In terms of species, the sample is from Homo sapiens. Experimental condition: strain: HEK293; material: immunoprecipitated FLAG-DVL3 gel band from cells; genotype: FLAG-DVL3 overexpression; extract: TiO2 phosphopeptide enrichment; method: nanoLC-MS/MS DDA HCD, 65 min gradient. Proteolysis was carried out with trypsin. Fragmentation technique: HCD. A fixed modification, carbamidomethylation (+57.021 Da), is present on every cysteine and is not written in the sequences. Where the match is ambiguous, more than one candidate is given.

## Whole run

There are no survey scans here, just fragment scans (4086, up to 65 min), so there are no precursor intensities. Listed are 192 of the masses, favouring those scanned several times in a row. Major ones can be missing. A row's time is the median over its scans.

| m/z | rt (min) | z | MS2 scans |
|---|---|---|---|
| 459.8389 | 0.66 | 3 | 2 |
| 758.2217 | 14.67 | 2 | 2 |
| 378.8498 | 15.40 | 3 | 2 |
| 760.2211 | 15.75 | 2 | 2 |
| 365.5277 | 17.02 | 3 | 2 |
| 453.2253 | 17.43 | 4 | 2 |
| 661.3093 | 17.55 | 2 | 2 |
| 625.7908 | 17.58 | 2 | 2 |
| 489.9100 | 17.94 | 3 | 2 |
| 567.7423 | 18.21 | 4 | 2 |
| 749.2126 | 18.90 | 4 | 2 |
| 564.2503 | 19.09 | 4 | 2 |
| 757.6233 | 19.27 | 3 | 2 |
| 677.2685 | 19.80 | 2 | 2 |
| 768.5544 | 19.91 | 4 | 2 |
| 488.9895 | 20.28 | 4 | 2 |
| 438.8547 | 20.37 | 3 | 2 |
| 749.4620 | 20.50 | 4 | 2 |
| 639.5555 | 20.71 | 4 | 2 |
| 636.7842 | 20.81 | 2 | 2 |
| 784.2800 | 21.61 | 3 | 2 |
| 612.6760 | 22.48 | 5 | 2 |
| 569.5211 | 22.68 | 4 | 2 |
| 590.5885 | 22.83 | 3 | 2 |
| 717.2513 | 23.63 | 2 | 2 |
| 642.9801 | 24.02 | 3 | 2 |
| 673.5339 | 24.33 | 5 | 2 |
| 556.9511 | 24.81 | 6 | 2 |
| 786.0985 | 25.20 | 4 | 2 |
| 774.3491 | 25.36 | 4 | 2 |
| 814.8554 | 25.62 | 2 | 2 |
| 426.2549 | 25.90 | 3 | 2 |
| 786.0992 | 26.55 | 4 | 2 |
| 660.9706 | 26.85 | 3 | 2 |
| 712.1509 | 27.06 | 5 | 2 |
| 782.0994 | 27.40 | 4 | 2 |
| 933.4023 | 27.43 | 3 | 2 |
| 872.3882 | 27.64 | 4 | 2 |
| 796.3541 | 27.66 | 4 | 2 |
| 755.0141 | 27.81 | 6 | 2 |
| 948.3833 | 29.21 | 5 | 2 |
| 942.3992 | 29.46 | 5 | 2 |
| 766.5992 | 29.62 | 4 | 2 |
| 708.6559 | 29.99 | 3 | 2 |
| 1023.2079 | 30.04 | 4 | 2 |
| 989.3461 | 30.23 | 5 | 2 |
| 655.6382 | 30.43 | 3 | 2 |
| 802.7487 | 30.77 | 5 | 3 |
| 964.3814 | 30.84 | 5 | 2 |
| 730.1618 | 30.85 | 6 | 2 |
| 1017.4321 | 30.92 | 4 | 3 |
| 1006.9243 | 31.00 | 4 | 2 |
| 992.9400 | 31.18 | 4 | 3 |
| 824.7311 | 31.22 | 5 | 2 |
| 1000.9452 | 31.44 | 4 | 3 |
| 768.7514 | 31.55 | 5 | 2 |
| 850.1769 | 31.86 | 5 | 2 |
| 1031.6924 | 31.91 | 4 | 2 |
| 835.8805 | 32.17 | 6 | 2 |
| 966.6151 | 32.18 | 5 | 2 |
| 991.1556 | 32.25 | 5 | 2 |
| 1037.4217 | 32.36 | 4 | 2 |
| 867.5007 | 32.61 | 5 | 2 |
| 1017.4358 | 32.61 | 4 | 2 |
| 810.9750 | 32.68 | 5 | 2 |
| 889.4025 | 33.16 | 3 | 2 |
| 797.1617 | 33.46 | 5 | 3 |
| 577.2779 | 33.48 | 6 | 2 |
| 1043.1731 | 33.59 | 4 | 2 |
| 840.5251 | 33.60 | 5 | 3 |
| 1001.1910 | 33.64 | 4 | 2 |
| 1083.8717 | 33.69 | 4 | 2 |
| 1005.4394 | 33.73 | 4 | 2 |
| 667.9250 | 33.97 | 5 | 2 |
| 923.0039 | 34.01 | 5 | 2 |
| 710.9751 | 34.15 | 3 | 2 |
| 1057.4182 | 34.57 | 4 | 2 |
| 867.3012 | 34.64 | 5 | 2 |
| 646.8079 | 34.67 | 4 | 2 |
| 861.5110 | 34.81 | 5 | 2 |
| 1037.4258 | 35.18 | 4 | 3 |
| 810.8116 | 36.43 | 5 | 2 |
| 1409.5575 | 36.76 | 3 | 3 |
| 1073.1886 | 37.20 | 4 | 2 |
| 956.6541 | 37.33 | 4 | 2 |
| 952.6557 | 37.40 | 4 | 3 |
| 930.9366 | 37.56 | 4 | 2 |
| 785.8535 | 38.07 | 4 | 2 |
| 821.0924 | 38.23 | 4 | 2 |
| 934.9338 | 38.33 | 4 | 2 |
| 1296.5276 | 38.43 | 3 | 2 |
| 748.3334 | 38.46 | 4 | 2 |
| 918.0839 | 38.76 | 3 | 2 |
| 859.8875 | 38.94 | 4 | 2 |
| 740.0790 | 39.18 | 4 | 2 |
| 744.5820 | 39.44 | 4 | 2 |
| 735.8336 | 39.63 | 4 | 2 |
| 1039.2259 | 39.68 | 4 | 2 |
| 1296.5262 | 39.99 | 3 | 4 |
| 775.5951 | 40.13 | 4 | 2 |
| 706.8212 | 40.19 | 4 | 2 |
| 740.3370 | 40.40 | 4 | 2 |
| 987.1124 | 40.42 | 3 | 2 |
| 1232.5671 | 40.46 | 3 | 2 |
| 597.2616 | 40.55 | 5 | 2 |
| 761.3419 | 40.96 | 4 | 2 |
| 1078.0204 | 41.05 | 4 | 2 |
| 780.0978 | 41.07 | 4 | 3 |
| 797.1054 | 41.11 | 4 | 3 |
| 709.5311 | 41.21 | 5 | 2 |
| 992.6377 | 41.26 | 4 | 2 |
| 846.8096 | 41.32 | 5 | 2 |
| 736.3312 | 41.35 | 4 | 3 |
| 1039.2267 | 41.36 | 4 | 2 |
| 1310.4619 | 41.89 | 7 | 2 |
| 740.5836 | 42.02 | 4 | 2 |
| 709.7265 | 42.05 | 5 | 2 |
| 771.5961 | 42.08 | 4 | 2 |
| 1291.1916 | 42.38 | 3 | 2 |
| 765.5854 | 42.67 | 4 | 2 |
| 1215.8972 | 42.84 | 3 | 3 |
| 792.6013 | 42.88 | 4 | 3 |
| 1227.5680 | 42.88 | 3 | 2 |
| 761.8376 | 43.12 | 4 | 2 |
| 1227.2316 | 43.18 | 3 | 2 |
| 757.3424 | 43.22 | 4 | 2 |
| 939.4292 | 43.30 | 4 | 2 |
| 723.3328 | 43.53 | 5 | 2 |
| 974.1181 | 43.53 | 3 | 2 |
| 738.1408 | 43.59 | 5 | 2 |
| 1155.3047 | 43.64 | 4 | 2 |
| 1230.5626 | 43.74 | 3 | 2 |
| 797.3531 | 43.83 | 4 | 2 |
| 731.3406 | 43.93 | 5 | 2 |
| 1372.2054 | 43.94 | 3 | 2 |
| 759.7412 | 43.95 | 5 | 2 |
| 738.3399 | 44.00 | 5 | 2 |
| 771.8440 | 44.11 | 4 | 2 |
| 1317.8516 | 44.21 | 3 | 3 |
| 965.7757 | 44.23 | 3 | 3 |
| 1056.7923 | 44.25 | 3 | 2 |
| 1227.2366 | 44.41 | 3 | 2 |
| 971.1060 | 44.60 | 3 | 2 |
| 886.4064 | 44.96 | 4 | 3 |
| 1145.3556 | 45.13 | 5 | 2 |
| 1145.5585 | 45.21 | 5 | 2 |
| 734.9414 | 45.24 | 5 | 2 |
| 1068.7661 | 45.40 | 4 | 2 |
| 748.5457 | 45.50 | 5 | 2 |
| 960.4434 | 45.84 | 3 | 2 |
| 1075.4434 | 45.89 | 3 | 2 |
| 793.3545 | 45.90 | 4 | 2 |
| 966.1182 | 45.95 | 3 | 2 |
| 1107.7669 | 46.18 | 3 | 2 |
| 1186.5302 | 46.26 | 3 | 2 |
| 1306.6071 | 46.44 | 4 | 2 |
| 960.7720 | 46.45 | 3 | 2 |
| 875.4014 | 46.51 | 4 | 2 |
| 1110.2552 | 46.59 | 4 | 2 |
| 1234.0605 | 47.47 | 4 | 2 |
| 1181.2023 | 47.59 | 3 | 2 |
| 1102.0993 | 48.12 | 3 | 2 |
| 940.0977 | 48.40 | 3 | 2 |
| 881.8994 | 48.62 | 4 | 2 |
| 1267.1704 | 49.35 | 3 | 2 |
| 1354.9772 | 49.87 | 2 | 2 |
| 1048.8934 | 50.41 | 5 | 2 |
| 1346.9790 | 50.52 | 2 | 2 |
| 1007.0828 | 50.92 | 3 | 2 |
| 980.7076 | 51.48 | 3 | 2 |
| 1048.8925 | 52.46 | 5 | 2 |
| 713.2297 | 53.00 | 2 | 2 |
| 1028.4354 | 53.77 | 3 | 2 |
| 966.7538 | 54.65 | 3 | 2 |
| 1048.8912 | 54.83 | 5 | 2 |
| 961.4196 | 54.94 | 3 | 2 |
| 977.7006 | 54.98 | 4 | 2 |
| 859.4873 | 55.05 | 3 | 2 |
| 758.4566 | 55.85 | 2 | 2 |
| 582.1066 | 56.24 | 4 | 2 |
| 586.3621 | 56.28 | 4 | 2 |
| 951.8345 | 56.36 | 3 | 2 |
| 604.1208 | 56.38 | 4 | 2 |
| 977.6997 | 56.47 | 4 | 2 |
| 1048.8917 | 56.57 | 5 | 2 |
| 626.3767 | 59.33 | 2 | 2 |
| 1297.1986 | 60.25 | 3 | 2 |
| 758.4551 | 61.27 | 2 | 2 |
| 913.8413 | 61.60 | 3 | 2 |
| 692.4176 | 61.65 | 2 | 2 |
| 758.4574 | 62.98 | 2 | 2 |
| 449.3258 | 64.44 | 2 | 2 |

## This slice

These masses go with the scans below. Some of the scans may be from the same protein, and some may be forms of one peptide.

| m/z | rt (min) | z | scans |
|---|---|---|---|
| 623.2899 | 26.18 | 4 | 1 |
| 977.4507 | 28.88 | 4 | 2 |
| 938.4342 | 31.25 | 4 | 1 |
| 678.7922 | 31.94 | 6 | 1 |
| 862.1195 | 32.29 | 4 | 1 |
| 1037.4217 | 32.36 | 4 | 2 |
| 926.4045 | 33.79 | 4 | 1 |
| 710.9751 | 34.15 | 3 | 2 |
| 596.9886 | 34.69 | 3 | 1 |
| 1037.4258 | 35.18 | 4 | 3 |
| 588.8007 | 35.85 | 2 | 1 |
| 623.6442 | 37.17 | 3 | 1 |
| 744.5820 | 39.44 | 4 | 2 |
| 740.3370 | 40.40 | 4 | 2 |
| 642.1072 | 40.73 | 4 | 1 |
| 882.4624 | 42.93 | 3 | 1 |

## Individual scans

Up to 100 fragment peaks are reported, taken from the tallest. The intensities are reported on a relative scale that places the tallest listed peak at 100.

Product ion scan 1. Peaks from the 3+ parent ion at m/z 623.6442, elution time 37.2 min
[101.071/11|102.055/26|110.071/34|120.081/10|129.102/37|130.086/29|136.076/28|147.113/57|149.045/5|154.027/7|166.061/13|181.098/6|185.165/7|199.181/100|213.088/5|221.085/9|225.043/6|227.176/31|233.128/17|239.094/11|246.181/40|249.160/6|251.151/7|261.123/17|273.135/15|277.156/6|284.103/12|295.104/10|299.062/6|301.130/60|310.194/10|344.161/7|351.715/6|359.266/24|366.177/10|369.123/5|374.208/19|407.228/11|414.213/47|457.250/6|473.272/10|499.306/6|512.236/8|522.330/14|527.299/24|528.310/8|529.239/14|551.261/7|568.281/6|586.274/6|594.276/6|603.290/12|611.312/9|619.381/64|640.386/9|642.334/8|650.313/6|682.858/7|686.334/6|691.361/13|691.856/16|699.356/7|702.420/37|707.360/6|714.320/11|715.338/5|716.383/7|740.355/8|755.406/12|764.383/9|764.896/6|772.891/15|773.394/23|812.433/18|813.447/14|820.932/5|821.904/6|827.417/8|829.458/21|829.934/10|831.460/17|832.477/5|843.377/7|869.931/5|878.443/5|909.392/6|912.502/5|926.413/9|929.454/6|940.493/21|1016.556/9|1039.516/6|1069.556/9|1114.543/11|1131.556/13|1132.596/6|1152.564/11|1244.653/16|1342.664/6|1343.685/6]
Rank 1: IIYHLDGQET(ph)PYLVK, 0.99
Protein: Segment polarity protein dishevelled homolog DVL-3 (DVL3, Q92997)
Matched peaks: 101.07 imm(Q); 102.06 imm(E); 110.07 imm(H); 129.10 y1-H2O; 130.09 y1-NH3; 136.08 imm(Y); 147.11 y1; 199.18 a2; 227.18 b2; 233.13 internal PY-CO; 246.18 y2; 249.16 internal IY-CO; 251.15 internal HL; 261.12 internal PY; 273.14 internal YH-CO; 277.16 internal IY; 301.13 internal YH; 310.19 y5++; 351.72 y6-H3PO4++; 359.27 y3; 366.18 internal HLD; 374.21 internal PYL; 414.21 internal IYH; 499.31 a4; 522.33 y4; 527.30 b4; 529.24 internal YHLD; 619.38 y5; 640.39 b5; 691.36 y12-H3PO4++; 691.86 y12-H3PO4++ iso1; 702.42 y6-H3PO4; 740.36 y12++; 755.41 b6; 772.89 y13-H3PO4++; 773.39 y13-H3PO4++ iso1; 812.43 b7; 831.46 y7-H3PO4; 912.50 a8; 940.49 b8; 1016.56 y9-H3PO4; 1131.56 y10-H3PO4; 1152.56 b10-H3PO4; 1244.65 y11-H3PO4

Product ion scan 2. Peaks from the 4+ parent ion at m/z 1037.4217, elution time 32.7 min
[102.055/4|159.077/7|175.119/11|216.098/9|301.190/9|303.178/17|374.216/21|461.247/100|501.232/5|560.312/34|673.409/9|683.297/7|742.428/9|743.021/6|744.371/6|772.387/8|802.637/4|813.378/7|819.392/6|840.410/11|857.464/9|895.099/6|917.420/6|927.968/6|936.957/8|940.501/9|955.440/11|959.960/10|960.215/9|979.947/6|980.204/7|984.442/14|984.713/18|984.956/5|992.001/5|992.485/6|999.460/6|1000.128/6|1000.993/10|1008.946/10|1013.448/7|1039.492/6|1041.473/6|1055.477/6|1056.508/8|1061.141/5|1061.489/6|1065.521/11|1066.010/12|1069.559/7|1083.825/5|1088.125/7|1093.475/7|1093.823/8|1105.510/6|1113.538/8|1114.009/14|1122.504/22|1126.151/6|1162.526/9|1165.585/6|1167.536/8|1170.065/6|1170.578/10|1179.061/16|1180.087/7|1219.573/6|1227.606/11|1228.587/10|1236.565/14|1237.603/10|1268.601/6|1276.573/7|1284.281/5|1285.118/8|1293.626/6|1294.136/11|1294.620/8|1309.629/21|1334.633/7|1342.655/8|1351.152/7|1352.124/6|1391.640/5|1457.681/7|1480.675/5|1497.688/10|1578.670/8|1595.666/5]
Rank 1: TGGIGDSRPPSFHPHAGGGSQENLDNDT(ph)ET(ph)DS(ph)LVSAQR, 0.85
Protein: Segment polarity protein dishevelled homolog DVL-3 (DVL3, Q92997)
Matched peaks: 102.06 imm(E); 159.08 b2; 175.12 y1; 216.10 b3; 303.18 y2; 374.22 y3; 461.25 y4; 501.23 b6; 560.31 y5; 673.41 y6; 742.43 y7-H3PO4; 744.37 b8; 772.39 b15++; 840.41 y7; 857.46 y8-H3PO4; 936.96 b20++; 955.44 y8; 1114.01 b23-NH3++; 1122.50 b23++; 1170.07 b24-H2O++; 1179.06 b24++; 1236.57 b25++; 1309.63 b13

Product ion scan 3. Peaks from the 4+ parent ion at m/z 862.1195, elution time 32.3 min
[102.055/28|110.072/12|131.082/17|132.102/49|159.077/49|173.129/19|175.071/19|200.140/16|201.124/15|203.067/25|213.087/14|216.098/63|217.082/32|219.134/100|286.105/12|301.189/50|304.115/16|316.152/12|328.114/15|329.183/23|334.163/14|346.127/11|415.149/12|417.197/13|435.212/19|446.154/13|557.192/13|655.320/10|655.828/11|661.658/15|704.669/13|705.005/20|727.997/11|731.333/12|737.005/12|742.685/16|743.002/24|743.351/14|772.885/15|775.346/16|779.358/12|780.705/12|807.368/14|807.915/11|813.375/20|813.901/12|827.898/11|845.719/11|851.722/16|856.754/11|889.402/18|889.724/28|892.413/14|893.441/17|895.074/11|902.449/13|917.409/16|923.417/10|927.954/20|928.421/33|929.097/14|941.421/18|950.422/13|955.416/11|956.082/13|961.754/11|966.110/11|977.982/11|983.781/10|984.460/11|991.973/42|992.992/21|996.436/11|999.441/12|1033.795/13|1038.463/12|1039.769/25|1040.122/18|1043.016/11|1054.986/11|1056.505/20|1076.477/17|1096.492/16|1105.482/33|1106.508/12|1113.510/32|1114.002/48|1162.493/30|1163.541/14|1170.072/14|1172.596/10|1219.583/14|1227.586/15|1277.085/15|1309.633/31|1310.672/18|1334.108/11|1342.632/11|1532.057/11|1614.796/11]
Compared with scan 2, the neutral mass is about 701.21 Da lighter. Recurring here: scan 2's b2, b3 and b13.
Rank 1: TGGIGDSRPPSFHPHAGGGS(ph)QENLDNDTETDSL, 0.90
Protein: Segment polarity protein dishevelled homolog DVL-3 (DVL3, Q92997)
Matched peaks: 102.06 imm(E); 110.07 imm(H); 131.08 a2; 132.10 y1; 159.08 b2; 201.12 y2-H2O; 216.10 b3; 219.13 y2; 286.11 internal TDS-H2O; 301.19 a4; 304.12 internal TDS; 316.15 y3-H2O; 328.11 internal DTE-H2O; 329.18 b4; 334.16 y3; 346.13 internal DTE; 417.20 y4-H2O; 435.21 y4; 446.15 internal DNDT; 655.32 b13++; 655.83 b13++ iso1; 775.35 b23+++; 827.90 b17-NH3++; 893.44 b19++; 991.97 b21-H3PO4++; 1039.77 y29+++; 1056.51 b22-H3PO4++; 1105.48 b22++; 1113.51 b23-H3PO4++; 1114.00 b23-H3PO4++ iso1; 1162.49 b23++; 1170.07 b24-H3PO4++; 1227.59 b25-H3PO4++; 1309.63 b13; 1614.80 b16

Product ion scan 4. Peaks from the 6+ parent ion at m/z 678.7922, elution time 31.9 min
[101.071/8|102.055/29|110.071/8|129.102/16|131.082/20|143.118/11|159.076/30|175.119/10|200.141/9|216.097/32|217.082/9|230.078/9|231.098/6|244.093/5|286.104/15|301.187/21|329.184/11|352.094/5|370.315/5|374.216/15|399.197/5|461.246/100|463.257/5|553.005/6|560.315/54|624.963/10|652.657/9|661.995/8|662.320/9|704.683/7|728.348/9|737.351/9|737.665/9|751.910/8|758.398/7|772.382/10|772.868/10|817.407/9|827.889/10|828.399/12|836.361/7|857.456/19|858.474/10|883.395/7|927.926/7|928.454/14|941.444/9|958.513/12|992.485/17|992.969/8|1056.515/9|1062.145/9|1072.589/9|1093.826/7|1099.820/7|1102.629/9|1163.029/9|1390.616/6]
Rank 1: TGGIGDSRPPSFHPHAGGGS(ph)QENLDNDTETDS(ph)LVSAQR selected as M+1, 0.30; TGGIGDSRPPSFHPHAGGGSQENLDNDT(ph)ETDS(ph)LVSAQR selected as M+1, 0.15; TGGIGDS(ph)RPPSFHPHAGGGSQENLDNDTETDS(ph)LVSAQR selected as M+1, 0.10; TGGIGDSRPPSFHPHAGGGSQENLDNDTET(ph)DS(ph)LVSAQR selected as M+1, 0.10
Positional isomers that this scan does not fully resolve.
Protein: Segment polarity protein dishevelled homolog DVL-3 (DVL3, Q92997), if the peptide is right
Matched peaks for the leading candidate: 101.07 imm(Q); 102.06 imm(E); 110.07 imm(H); 131.08 a2; 159.08 b2; 175.12 y1; 216.10 b3; 217.08 internal DT; 230.08 internal DN; 231.10 internal TE; 244.09 internal EN; 301.19 a4; 329.18 b4; 374.22 y3; 461.25 y4; 560.32 y5; 772.38 b15++; 827.89 b17-NH3++; 857.46 y8-H3PO4; 927.93 b20-H3PO4++

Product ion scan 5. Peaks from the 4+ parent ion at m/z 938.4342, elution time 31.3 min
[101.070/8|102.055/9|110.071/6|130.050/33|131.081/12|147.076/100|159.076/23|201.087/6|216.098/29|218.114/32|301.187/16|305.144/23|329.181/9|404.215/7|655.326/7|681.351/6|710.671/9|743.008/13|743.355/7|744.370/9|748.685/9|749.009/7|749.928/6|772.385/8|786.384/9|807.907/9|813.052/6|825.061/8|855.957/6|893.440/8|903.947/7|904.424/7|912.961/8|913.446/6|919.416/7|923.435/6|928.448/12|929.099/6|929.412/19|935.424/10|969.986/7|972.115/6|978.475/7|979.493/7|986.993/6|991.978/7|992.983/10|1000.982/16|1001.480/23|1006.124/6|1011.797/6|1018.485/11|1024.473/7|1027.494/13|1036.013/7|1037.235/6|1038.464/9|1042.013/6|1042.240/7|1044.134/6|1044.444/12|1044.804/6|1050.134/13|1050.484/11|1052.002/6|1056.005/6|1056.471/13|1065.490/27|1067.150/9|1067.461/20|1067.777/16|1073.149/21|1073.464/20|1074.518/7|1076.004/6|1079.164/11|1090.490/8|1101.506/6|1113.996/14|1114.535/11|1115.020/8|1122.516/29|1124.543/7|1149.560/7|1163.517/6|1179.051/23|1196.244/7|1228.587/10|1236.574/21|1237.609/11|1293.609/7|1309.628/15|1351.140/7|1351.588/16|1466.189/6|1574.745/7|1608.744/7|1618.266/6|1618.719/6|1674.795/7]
Against scan 3, this peptide measures about 305.26 Da heavier. Shared peaks include scan 3's b2, b3, b4, b13, b13++ and b19++.
Rank 1: TGGIGDSRPPSFHPHAGGGSQENLDNDTETDSLVSAQ, 0.90
Protein: Segment polarity protein dishevelled homolog DVL-3 (DVL3, Q92997)
Matched peaks: 101.07 imm(Q); 102.06 imm(E); 110.07 imm(H); 130.05 y1-NH3; 131.08 a2; 147.08 y1; 159.08 b2; 201.09 y2-NH3; 216.10 b3; 218.11 y2; 301.19 a4; 305.14 y3; 329.18 b4; 404.22 y4; 655.33 b13++; 710.67 b22+++; 744.37 b8; 748.69 b23+++; 772.39 b15++; 786.38 b24+++; 807.91 b16++; 893.44 b19++; 991.98 b21-H2O++; 1000.98 b21++; 1001.48 b21++ iso1; 1050.48 y10; 1056.47 b22-H2O++; 1065.49 b22++; 1114.00 b23-NH3++; 1122.52 b23++; 1179.05 b24++; 1236.57 b25++; 1293.61 b26++; 1309.63 b13

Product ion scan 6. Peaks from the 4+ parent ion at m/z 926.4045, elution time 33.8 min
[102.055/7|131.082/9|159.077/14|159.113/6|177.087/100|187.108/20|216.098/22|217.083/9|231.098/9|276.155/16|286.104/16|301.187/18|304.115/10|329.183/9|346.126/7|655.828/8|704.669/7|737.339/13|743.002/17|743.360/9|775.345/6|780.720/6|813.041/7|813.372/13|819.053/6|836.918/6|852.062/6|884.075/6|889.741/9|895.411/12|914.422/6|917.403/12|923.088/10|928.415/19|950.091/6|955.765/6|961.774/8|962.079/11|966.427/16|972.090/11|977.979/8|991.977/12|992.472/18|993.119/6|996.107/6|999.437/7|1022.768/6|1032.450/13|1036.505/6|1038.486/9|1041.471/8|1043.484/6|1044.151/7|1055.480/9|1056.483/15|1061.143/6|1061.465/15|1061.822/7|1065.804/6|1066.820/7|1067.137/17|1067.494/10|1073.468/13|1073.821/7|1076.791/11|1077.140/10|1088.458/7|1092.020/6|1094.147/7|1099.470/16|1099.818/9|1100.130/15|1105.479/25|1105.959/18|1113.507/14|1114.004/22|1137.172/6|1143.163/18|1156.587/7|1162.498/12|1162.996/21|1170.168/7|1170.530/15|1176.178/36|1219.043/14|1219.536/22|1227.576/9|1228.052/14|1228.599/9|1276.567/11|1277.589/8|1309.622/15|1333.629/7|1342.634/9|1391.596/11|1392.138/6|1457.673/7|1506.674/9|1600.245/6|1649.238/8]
Against scan 3, this peptide measures about 257.14 Da heavier. Shared peaks include scan 3's b2, b3, b4, b13, b22++, b23++ and b23+++.
Rank 1: TGGIGDSRPPSFHPHAGGGS(ph)QENLDNDTETDSLVSA, 0.85
Protein: Segment polarity protein dishevelled homolog DVL-3 (DVL3, Q92997)
Matched peaks: 102.06 imm(E); 131.08 a2; 159.08 b2; 177.09 y2; 216.10 b3; 276.16 y3; 286.10 internal TDS-H2O; 301.19 a4; 304.12 internal TDS; 329.18 b4; 346.13 internal DTE; 775.35 b23+++; 813.04 b24+++; 813.37 b24+++ iso1; 991.98 b21-H3PO4++; 992.47 b21-H3PO4++ iso1; 1032.45 b21-NH3++; 1056.48 b22-H3PO4++; 1105.48 b22++; 1113.51 b23-H3PO4++; 1114.00 b23-H3PO4++ iso1; 1143.16 b33+++; 1162.50 b23++; 1163.00 b23++ iso1; 1176.18 b34+++; 1219.04 b24++; 1219.54 b24++ iso1; 1227.58 b25-H3PO4++; 1276.57 b25++; 1309.62 b13

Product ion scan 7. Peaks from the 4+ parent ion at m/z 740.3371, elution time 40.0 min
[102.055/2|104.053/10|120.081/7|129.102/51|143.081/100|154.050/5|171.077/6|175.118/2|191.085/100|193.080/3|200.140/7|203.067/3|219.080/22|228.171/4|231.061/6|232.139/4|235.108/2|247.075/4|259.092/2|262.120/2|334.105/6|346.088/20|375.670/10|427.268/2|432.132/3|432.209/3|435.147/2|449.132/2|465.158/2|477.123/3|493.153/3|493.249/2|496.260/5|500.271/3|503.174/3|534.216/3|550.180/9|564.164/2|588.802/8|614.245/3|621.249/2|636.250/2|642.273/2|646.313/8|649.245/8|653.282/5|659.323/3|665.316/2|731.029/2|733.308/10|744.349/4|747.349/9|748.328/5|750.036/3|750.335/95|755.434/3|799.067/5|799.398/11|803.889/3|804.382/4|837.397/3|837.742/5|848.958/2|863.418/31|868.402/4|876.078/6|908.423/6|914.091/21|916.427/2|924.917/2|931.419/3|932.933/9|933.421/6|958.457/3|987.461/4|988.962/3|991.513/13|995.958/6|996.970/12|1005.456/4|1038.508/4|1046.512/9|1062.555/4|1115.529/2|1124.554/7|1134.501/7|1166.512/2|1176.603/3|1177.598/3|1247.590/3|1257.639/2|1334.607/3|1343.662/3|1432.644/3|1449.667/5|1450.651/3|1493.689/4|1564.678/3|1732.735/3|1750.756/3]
Rank 1: SMDDDFGVVKEEISDDNAKLPCFNGR, 0.99
Protein: Segment polarity protein dishevelled homolog DVL-3 (DVL3, Q92997)
Matched peaks: 102.06 imm(E); 104.05 imm(M); 120.08 imm(F); 175.12 y1; 191.09 a2; 200.14 internal AK; 203.07 internal SD; 219.08 b2; 228.17 internal VK; 231.06 internal DD; 232.14 y2; 247.08 internal MD; 259.09 internal EE; 262.12 internal FN; 334.11 b3; 346.09 internal DDD; 375.67 y6++; 427.27 internal NAKL; 432.13 internal SDDN; 432.21 y7++; 435.15 internal DDFG; 449.13 b4; 493.15 internal DDDF; 493.25 y4; 496.26 y8++; 500.27 internal KEEI; 564.16 b5; 588.80 y10++; 636.25 y5-NH3; 646.31 y11++; 653.28 y5; 731.03 y19+++; 733.31 y6-NH3; 747.35 y13++; 750.04 y20+++; 750.34 y6; 799.07 y21+++; 799.40 y21+++ iso1; 803.89 y14++; 837.40 y22+++; 863.42 y7; 868.40 y15++; 914.09 y24+++; 932.93 y16++; 991.51 y8; 996.97 y17++; 1046.51 y18++; 1062.56 y9; 1115.53 y20-H2O++; 1124.55 y20++; 1176.60 y10; 1177.60 y10 iso1; 1493.69 y13

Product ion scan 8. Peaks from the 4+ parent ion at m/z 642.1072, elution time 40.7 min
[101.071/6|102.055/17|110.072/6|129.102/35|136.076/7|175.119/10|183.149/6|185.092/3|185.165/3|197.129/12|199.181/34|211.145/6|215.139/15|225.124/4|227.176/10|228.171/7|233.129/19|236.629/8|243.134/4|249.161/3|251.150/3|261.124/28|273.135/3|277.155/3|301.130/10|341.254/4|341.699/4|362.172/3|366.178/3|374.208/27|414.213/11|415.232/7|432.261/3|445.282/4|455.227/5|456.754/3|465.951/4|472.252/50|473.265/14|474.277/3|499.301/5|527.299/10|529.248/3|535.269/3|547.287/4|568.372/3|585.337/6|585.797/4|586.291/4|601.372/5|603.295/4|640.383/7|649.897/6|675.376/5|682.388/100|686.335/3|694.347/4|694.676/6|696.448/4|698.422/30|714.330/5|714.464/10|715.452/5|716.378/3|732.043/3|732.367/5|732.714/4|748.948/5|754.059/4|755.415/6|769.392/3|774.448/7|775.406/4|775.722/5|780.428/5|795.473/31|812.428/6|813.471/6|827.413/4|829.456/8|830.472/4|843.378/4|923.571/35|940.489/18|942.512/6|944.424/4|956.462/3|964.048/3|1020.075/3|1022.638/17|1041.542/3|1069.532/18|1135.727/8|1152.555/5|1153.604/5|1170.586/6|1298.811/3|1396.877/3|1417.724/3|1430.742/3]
Relative to scan 1, the neutral mass is about 696.49 Da heavier. Shared peaks include that scan's b2, b4, b5, b6, b7 and b8.
Rank 1: IIYHLDGQETPYLVKLPLPAER, 0.99
Protein: Segment polarity protein dishevelled homolog DVL-3 (DVL3, Q92997)
Matched peaks: 101.07 imm(Q); 102.06 imm(E); 110.07 imm(H); 136.08 imm(Y); 175.12 y1; 183.15 internal LP-CO; 199.18 a2; 211.15 internal LP; 227.18 b2; 228.17 internal VK; 233.13 internal PY-CO; 236.63 y4++; 249.16 internal IY-CO; 251.15 internal HL; 261.12 internal PY; 273.14 internal YH-CO; 277.16 internal IY; 301.13 internal YH; 341.25 internal LVK; 341.70 y6++; 362.17 internal TPY; 366.18 internal HLD; 374.21 internal PYL; 414.21 internal IYH; 455.23 y4-NH3; 465.95 y12+++; 472.25 y4; 499.30 a4; 527.30 b4; 535.27 b9++; 568.37 y10++; 585.34 y5; 585.80 b10++; 601.37 internal PYLVK; 640.38 b5; 649.90 y11++; 682.39 y6; 698.42 y12++; 748.95 y13++; 755.42 b6; 780.43 y20+++; 795.47 y7; 812.43 b7; 813.47 y14++; 923.57 y8; 940.49 b8; 942.51 b16++; 1020.08 y18++; 1022.64 y9; 1041.54 a9; 1069.53 b9; 1135.73 y10; 1170.59 b10

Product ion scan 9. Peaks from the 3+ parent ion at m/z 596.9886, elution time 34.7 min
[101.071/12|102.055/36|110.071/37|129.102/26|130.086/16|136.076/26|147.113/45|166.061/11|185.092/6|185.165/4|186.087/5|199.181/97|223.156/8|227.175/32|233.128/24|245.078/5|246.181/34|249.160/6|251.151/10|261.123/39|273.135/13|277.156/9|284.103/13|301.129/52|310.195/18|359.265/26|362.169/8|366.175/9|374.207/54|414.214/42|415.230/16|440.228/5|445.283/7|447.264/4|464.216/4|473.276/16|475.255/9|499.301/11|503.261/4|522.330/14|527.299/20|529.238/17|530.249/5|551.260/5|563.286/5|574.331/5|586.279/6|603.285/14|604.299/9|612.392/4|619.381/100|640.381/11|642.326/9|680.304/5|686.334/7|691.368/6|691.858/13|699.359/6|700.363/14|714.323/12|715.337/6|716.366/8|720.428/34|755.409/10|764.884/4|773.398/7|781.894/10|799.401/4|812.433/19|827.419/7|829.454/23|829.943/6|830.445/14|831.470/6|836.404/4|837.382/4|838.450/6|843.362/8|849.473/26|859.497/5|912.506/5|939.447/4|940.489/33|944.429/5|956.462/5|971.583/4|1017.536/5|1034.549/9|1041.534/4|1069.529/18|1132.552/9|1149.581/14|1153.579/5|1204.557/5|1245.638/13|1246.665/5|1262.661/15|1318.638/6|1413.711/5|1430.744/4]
Compared with scan 1, this peptide measures about 79.97 Da lighter. Shared peaks include that scan's b7, b8, y1, y2, y3, y4, y5 and y5++. Shifted by that mass, divided by the ion's charge: that scan's y12++ to 700.36.
Rank 1: IIYHLDGQETPYLVK, 0.99
Protein: Segment polarity protein dishevelled homolog DVL-3 (DVL3, Q92997)
Matched peaks: 101.07 imm(Q); 102.06 imm(E); 110.07 imm(H); 129.10 y1-H2O; 130.09 y1-NH3; 136.08 imm(Y); 147.11 y1; 186.09 internal GQ; 199.18 a2; 223.16 internal HL-CO; 227.18 b2; 233.13 internal PY-CO; 246.18 y2; 249.16 internal IY-CO; 251.15 internal HL; 261.12 internal PY; 273.14 internal YH-CO; 277.16 internal IY; 301.13 internal YH; 310.20 y5++; 359.27 y3; 362.17 internal TPY; 366.18 internal HLD; 374.21 internal PYL; 414.21 internal IYH; 473.28 internal PYLV; 475.26 internal TPYL; 499.30 a4; 522.33 y4; 527.30 b4; 529.24 internal YHLD; 619.38 y5; 640.38 b5; 691.37 y12-H2O++; 691.86 y12-NH3++; 700.36 y12++; 720.43 y6; 755.41 b6; 781.89 y13++; 812.43 b7; 831.47 y7-H2O; 849.47 y7; 940.49 b8; 1017.54 y9-NH3; 1034.55 y9; 1041.53 a9; 1069.53 b9; 1132.55 y10-NH3; 1149.58 y10; 1245.64 y11-NH3; 1262.66 y11

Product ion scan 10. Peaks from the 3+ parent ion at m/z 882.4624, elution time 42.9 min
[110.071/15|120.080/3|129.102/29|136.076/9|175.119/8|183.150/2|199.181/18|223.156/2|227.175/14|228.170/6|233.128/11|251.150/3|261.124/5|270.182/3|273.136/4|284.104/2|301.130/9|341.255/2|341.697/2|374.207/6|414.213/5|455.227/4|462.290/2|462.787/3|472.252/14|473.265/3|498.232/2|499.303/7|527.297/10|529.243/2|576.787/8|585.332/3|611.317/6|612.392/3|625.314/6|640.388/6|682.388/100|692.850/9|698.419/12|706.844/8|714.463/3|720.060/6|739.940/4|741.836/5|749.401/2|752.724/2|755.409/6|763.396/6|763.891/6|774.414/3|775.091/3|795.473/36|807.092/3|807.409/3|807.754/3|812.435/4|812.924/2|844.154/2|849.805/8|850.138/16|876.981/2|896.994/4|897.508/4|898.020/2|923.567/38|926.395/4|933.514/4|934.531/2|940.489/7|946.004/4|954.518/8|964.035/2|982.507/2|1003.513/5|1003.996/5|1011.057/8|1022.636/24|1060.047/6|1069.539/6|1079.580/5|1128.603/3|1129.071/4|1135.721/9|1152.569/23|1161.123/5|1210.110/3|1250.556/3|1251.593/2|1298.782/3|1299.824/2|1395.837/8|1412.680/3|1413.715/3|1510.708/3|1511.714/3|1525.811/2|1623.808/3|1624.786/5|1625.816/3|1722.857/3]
Compared with scan 8, the neutral mass is about 79.97 Da heavier. The peaks in common include that scan's y5, y6, y6++, y7, y8, y9, y10 and y12++. Shifted by that mass, divided by the ion's charge: scan 8's b10 to 1250.56, b16++ to 982.51, y18++ to 1060.05.
Rank 1: IIYHLDGQET(ph)PYLVKLPLPAER, 0.99
Protein: Segment polarity protein dishevelled homolog DVL-3 (DVL3, Q92997)
Matched peaks: 110.07 imm(H); 136.08 imm(Y); 175.12 y1; 199.18 a2; 223.16 internal HL-CO; 227.18 b2; 228.17 internal VK; 233.13 internal PY-CO; 251.15 internal HL; 261.12 internal PY; 273.14 internal YH-CO; 301.13 internal YH; 341.26 internal LVK; 341.70 y6++; 374.21 internal PYL; 414.21 internal IYH; 455.23 y4-NH3; 462.29 y8++; 472.25 y4; 499.30 a4; 527.30 b4; 529.24 internal YHLD; 576.79 b10-H3PO4++; 585.33 y5; 612.39 a5; 625.31 b11-H3PO4++; 640.39 b5; 682.39 y6; 698.42 y12++; 706.84 b12-H3PO4++; 739.94 y13-H3PO4++; 752.72 y19+++; 755.41 b6; 763.40 b13-H3PO4++; 795.47 y7; 812.44 b7; 812.92 b14-H3PO4++; 849.81 precursor-H3PO4+++; 850.14 precursor-H3PO4+++ iso1; 876.98 b15-H3PO4++; 896.99 y16-H3PO4++; 923.57 y8; 933.51 b16-H3PO4++; 940.49 b8; 954.52 y17-H3PO4++; 982.51 b16++; 1003.51 y17++; 1011.06 y18-H3PO4++; 1022.64 y9; 1060.05 y18++; 1069.54 b9; 1079.58 y19-H3PO4++; 1135.72 y10; 1152.57 b10-H3PO4; 1161.12 y20-H3PO4++; 1210.11 y20++; 1250.56 b10; 1298.78 y11; 1395.84 y12; 1412.68 b12-H3PO4

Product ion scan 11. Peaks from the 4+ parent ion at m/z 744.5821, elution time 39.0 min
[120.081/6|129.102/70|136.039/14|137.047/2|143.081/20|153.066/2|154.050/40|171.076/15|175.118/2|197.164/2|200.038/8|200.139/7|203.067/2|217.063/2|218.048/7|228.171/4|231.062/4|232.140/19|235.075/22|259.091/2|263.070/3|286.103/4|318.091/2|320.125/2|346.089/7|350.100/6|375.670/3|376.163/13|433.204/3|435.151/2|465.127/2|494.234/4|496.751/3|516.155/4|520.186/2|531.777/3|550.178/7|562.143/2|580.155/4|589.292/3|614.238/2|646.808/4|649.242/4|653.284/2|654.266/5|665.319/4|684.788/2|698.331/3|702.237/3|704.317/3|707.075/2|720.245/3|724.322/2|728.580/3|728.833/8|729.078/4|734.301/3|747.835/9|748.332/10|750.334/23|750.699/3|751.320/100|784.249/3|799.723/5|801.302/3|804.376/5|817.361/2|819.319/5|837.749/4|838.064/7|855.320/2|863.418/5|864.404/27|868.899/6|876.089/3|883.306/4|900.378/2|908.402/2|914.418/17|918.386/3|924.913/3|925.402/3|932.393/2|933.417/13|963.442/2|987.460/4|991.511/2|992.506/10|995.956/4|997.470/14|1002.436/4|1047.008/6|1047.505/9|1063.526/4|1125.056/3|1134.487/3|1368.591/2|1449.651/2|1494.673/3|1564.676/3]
Rank 1: SM(ox)DDDFGVVKEEISDDNAKLPCFN(deam)GR, 0.98
Protein: Segment polarity protein dishevelled homolog DVL-3 (DVL3, Q92997)
Matched peaks: 120.08 imm(F); 171.08 b2-CH4SO; 175.12 y1; 200.14 internal AK; 203.07 internal SD; 217.06 b2-H2O; 228.17 internal VK; 231.06 internal DD; 232.14 y2; 235.08 b2; 259.09 internal EE; 263.07 internal M(ox)D; 286.10 b3-CH4SO; 318.09 internal SDD; 320.13 internal DFG; 346.09 internal DDD; 350.10 b3; 376.16 y6++; 435.15 internal DDFG; 465.13 b4; 494.23 y4; 496.75 y8++; 516.16 b5-CH4SO; 520.19 internal PCFN(deam); 562.14 b5-H2O; 580.16 b5; 589.29 y10++; 646.81 y11++; 654.27 y5; 665.32 y17+++; 684.79 b12++; 698.33 y18+++; 704.32 y12++; 720.25 b7-CH4SO; 728.58 precursor-CH4SO++++; 728.83 precursor-CH4SO++++ iso1; 729.08 precursor-CH4SO++++ iso2; 734.30 y6-NH3; 747.84 y13++; 748.33 y13++ iso1; 751.32 y6; 784.25 b7; 804.38 y14++; 819.32 b8-CH4SO; 837.75 y22+++; 855.32 a8; 864.40 y7; 868.90 y15++; 876.09 y23+++; 883.31 b8; 914.42 y24+++; 918.39 b9-CH4SO; 924.91 y16-NH3++; 933.42 y16++; 963.44 y25+++; 992.51 y8; 997.47 y17++; 1047.01 y18++; 1047.51 y18++ iso1; 1063.53 y9; 1125.06 y20++; 1494.67 y13

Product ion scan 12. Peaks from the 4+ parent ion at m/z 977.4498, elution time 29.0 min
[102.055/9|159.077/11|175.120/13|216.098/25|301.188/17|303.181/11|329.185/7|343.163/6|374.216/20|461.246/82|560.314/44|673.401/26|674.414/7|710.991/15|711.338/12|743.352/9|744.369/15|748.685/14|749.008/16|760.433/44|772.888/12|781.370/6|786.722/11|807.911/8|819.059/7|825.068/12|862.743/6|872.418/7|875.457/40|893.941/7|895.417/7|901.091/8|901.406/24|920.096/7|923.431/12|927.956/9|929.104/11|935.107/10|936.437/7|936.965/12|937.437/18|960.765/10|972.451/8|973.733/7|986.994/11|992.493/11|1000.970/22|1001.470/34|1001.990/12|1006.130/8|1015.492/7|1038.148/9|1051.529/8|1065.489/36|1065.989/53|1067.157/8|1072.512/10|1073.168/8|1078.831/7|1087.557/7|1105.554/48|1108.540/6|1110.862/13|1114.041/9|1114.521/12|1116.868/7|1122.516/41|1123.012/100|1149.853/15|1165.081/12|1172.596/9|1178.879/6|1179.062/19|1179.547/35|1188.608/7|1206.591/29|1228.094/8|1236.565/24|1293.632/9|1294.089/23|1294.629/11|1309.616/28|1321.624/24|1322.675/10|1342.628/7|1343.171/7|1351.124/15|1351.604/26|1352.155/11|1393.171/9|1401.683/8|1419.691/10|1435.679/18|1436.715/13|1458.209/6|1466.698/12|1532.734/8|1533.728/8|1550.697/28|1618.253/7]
Compared with scan 5, the neutral mass is about 156.06 Da heavier. Recurring here: that scan's b8, b13, b21++, b22++, b23++, b23+++, b24++ and b25++.
Rank 1: TGGIGDSRPPSFHPHAGGGSQENLDNDTETDSLVSAQR, 0.99
Protein: Segment polarity protein dishevelled homolog DVL-3 (DVL3, Q92997)
Matched peaks: 102.06 imm(E); 159.08 b2; 175.12 y1; 216.10 b3; 301.19 a4; 303.18 y2; 329.19 b4; 343.16 internal NLD; 374.22 y3; 461.25 y4; 560.31 y5; 673.40 y6; 744.37 b8; 748.69 b23+++; 760.43 y7; 862.74 b26+++; 875.46 y8; 1000.97 b21++; 1001.47 b21++ iso1; 1065.49 b22++; 1065.99 b22++ iso1; 1087.56 y10-H2O; 1105.55 y10; 1122.52 b23++; 1123.01 b23++ iso1; 1179.06 b24++; 1188.61 y11-H2O; 1206.59 y11; 1236.57 b25++; 1309.62 b13; 1321.62 y12; 1351.12 b27++; 1435.68 y13; 1550.70 y14

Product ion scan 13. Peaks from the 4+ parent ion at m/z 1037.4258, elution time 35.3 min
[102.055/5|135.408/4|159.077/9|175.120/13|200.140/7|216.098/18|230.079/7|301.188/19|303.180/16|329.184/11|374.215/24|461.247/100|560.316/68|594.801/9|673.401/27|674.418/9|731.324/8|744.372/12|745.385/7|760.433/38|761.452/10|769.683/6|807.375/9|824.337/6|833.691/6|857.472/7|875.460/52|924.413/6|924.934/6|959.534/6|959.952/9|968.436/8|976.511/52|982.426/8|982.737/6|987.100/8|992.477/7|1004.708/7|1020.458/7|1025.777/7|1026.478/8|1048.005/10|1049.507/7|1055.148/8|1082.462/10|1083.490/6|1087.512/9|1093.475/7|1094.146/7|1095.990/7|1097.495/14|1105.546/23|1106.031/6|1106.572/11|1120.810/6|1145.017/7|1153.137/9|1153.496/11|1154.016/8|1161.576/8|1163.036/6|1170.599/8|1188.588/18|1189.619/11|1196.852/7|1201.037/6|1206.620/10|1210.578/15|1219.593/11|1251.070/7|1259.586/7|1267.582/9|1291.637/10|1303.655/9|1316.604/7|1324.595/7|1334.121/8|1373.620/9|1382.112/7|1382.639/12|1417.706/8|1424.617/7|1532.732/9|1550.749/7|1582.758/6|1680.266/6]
Rank 1: TGGIGDS(ph)RPPS(ph)FHPHAGGGSQENLDNDT(ph)ETDSLVSAQR, 0.35; TGGIGDSRPPS(ph)FHPHAGGGS(ph)QENLDNDT(ph)ETDSLVSAQR, 0.30; TGGIGDS(ph)RPPSFHPHAGGGS(ph)QENLDNDT(ph)ETDSLVSAQR, 0.20
Positional isomers that this scan does not fully resolve.
Protein: Segment polarity protein dishevelled homolog DVL-3 (DVL3, Q92997), if the peptide is right
Matched peaks for the leading candidate: 102.06 imm(E); 159.08 b2; 175.12 y1; 216.10 b3; 230.08 internal DN; 301.19 a4; 303.18 y2; 329.18 b4; 374.22 y3; 461.25 y4; 560.32 y5; 594.80 y11-H3PO4++; 673.40 y6; 760.43 y7; 824.34 b8; 875.46 y8; 924.41 b19-H3PO4++; 976.51 y9; 1105.55 y10; 1153.50 b23-H3PO4++; 1188.59 y11-H3PO4

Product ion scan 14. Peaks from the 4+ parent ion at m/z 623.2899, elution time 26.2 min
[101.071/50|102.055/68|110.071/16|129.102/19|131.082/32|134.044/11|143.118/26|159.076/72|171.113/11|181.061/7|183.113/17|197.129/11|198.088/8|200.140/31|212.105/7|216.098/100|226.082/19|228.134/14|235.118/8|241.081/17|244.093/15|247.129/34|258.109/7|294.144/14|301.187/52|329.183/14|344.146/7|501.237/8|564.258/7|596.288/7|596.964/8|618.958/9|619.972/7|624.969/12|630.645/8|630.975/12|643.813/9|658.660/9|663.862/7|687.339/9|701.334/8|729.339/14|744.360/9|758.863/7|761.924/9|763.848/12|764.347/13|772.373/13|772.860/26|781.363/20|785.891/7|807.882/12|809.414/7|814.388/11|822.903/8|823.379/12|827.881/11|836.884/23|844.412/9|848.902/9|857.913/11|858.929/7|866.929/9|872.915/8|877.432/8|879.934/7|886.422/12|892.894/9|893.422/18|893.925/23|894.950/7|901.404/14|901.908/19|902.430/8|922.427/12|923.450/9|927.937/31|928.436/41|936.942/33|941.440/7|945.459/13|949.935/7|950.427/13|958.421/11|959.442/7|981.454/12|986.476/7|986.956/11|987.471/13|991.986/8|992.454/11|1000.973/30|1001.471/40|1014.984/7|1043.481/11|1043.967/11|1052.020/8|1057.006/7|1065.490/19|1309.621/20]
Relative to scan 5, this peptide measures about 1260.58 Da lighter. Shared peaks include scan 5's b3, b4, b8, b13, b15++, b19++, b21++ and b22++.
Rank 1: TGGIGDSRPPSFHPHAGGGSQENLD, 0.99
Protein: Segment polarity protein dishevelled homolog DVL-3 (DVL3, Q92997)
Matched peaks: 101.07 imm(Q); 102.06 imm(E); 110.07 imm(H); 131.08 a2; 134.04 y1; 159.08 b2; 198.09 b3-H2O; 216.10 b3; 228.13 internal GGI; 247.13 y2; 301.19 a4; 329.18 b4; 344.15 y3-NH3; 501.24 b6; 624.97 b20+++; 744.36 b8; 772.37 b15++; 807.88 b16++; 827.88 b17-NH3++; 893.42 b19++; 893.93 b19++ iso1; 927.94 b20-H2O++; 928.44 b20-NH3++; 936.94 b20++; 986.96 y19-NH3++; 992.45 b21-NH3++; 1000.97 b21++; 1001.47 b21++ iso1; 1043.97 y20-H2O++; 1065.49 b22++; 1309.62 b13

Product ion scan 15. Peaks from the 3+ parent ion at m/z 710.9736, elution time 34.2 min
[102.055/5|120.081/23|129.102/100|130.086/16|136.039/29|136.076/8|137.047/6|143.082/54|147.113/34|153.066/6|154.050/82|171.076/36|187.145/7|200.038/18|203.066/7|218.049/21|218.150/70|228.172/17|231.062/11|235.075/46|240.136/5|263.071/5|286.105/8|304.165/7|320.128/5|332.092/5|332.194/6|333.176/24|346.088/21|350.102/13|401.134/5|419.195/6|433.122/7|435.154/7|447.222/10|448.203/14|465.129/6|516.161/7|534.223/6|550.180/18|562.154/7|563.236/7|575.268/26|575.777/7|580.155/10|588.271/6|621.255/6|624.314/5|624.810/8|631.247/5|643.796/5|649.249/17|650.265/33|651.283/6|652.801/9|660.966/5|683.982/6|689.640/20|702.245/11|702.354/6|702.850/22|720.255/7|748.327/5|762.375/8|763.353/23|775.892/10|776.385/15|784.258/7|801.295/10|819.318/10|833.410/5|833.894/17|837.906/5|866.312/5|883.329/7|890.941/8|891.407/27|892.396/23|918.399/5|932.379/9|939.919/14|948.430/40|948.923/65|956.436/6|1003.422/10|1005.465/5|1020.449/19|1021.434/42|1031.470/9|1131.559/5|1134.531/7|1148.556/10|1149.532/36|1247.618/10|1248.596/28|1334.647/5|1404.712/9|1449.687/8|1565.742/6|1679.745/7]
Compared with scan 11, the neutral mass is about 844.40 Da lighter. The peaks in common include that scan's b2, b3, b4, b5 and b7. Shifted by that mass, divided by the ion's charge: that scan's y13 to 650.27 (y6 here), y17++ to 575.27 (y10++ here), y18++ to 624.81 (y11++ here), y20++ to 702.85 (y13++ here).
Rank 1: SM(ox)DDDFGVVKEEISDDN(deam)AK, 0.98
Protein: Segment polarity protein dishevelled homolog DVL-3 (DVL3, Q92997)
Matched peaks: 102.06 imm(E); 120.08 imm(F); 129.10 y1-H2O; 130.09 y1-NH3; 147.11 y1; 171.08 b2-CH4SO; 203.07 internal SD; 218.15 y2; 228.17 internal VK; 231.06 internal DD; 235.08 b2; 263.07 internal M(ox)D; 286.11 b3-CH4SO; 304.17 internal FGV; 332.09 b3-H2O; 333.18 y3; 346.09 internal DDD; 350.10 b3; 401.13 b4-CH4SO; 419.20 internal DFGV; 433.12 internal SDDN(deam); 435.15 internal DDFG; 448.20 y4; 465.13 b4; 516.16 b5-CH4SO; 562.15 b5-H2O; 563.24 y5; 575.27 y10++; 580.16 b5; 624.81 y11++; 650.27 y6; 689.64 precursor-CH4SO+++; 702.85 y13++; 763.35 y7; 776.39 y14++; 784.26 b7; 819.32 b8-CH4SO; 833.89 y15++; 883.33 b8; 891.41 y16++; 892.40 y8; 939.92 y17-H2O++; 948.92 y17++; 1003.42 y9-H2O; 1021.43 y9; 1149.53 y10; 1248.60 y11

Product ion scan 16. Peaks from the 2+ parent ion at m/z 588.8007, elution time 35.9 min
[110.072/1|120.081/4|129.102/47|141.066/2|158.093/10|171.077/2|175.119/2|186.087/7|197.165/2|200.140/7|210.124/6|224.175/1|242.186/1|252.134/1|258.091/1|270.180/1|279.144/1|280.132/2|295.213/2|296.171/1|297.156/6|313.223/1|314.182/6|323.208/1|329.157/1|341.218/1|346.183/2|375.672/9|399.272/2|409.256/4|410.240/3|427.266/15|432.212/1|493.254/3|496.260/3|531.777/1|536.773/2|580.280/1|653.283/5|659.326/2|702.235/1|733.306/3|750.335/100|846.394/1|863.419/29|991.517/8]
Compared with scan 7, the neutral mass is about 1781.73 Da lighter. Shared peaks include that scan's y4, y5, y6, y6++, y7, y7++, y8 and y8++.
Rank 1: NAKLPCFNGR, 0.99
Protein: Segment polarity protein dishevelled homolog DVL-3 (DVL3, Q92997) (or a close relative)
Matched peaks: 120.08 imm(F); 158.09 a2; 175.12 y1; 186.09 b2; 200.14 internal AK; 242.19 internal KL; 258.09 internal PC; 296.17 b3-H2O; 297.16 b3-NH3; 313.22 internal AKL; 314.18 b3; 329.16 y3-NH3; 346.18 y3; 375.67 y6++; 399.27 a4; 409.26 b4-H2O; 410.24 b4-NH3; 427.27 b4; 432.21 y7++; 493.25 y4; 496.26 y8++; 531.78 y9++; 653.28 y5; 733.31 y6-NH3; 750.34 y6; 846.39 y7-NH3; 863.42 y7; 991.52 y8

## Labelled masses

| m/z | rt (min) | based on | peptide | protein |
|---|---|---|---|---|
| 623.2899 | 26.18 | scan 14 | TGGIGDSRPPSFHPHAGGGSQENLD | DVL3 |
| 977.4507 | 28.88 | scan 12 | TGGIGDSRPPSFHPHAGGGSQENLDNDTETDSLVSAQR | DVL3 |
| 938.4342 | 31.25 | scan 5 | TGGIGDSRPPSFHPHAGGGSQENLDNDTETDSLVSAQ | DVL3 |
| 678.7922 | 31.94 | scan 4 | TGGIGDSRPPSFHPHAGGGS(ph)QENLDNDTETDS(ph)LVSAQR selected as M+1 (only a guess) | DVL3, if the peptide is right |
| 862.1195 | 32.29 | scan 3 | TGGIGDSRPPSFHPHAGGGS(ph)QENLDNDTETDSL | DVL3 |
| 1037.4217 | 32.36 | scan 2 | TGGIGDSRPPSFHPHAGGGSQENLDNDT(ph)ET(ph)DS(ph)LVSAQR | DVL3 |
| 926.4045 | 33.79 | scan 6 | TGGIGDSRPPSFHPHAGGGS(ph)QENLDNDTETDSLVSA | DVL3 |
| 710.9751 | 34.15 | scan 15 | SM(ox)DDDFGVVKEEISDDN(deam)AK | DVL3 |
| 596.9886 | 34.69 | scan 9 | IIYHLDGQETPYLVK | DVL3 |
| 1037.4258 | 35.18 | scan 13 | TGGIGDS(ph)RPPS(ph)FHPHAGGGSQENLDNDT(ph)ETDSLVSAQR (only a guess) | DVL3, if the peptide is right |
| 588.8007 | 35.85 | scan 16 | NAKLPCFNGR | DVL3 (or a close relative) |
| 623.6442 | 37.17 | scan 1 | IIYHLDGQET(ph)PYLVK | DVL3 |
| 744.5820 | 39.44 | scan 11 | SM(ox)DDDFGVVKEEISDDNAKLPCFN(deam)GR | DVL3 |
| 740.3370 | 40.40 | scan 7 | SMDDDFGVVKEEISDDNAKLPCFNGR | DVL3 |
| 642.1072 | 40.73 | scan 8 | IIYHLDGQETPYLVKLPLPAER | DVL3 |
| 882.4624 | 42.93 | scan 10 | IIYHLDGQET(ph)PYLVKLPLPAER | DVL3 |

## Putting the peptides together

- Scans 1, 2, 3, 5, 6, 7, 8, 9, 10, 11, 12, 14, 15 and 16: 10 peptides of Segment polarity protein dishevelled homolog DVL-3 (DVL3, Q92997). These scans cover residues 6-27, 48-73 and 106-143 of its 716 residues. 1 of the peptides could also come from a close relative. Scans 4 and 13 may belong here too.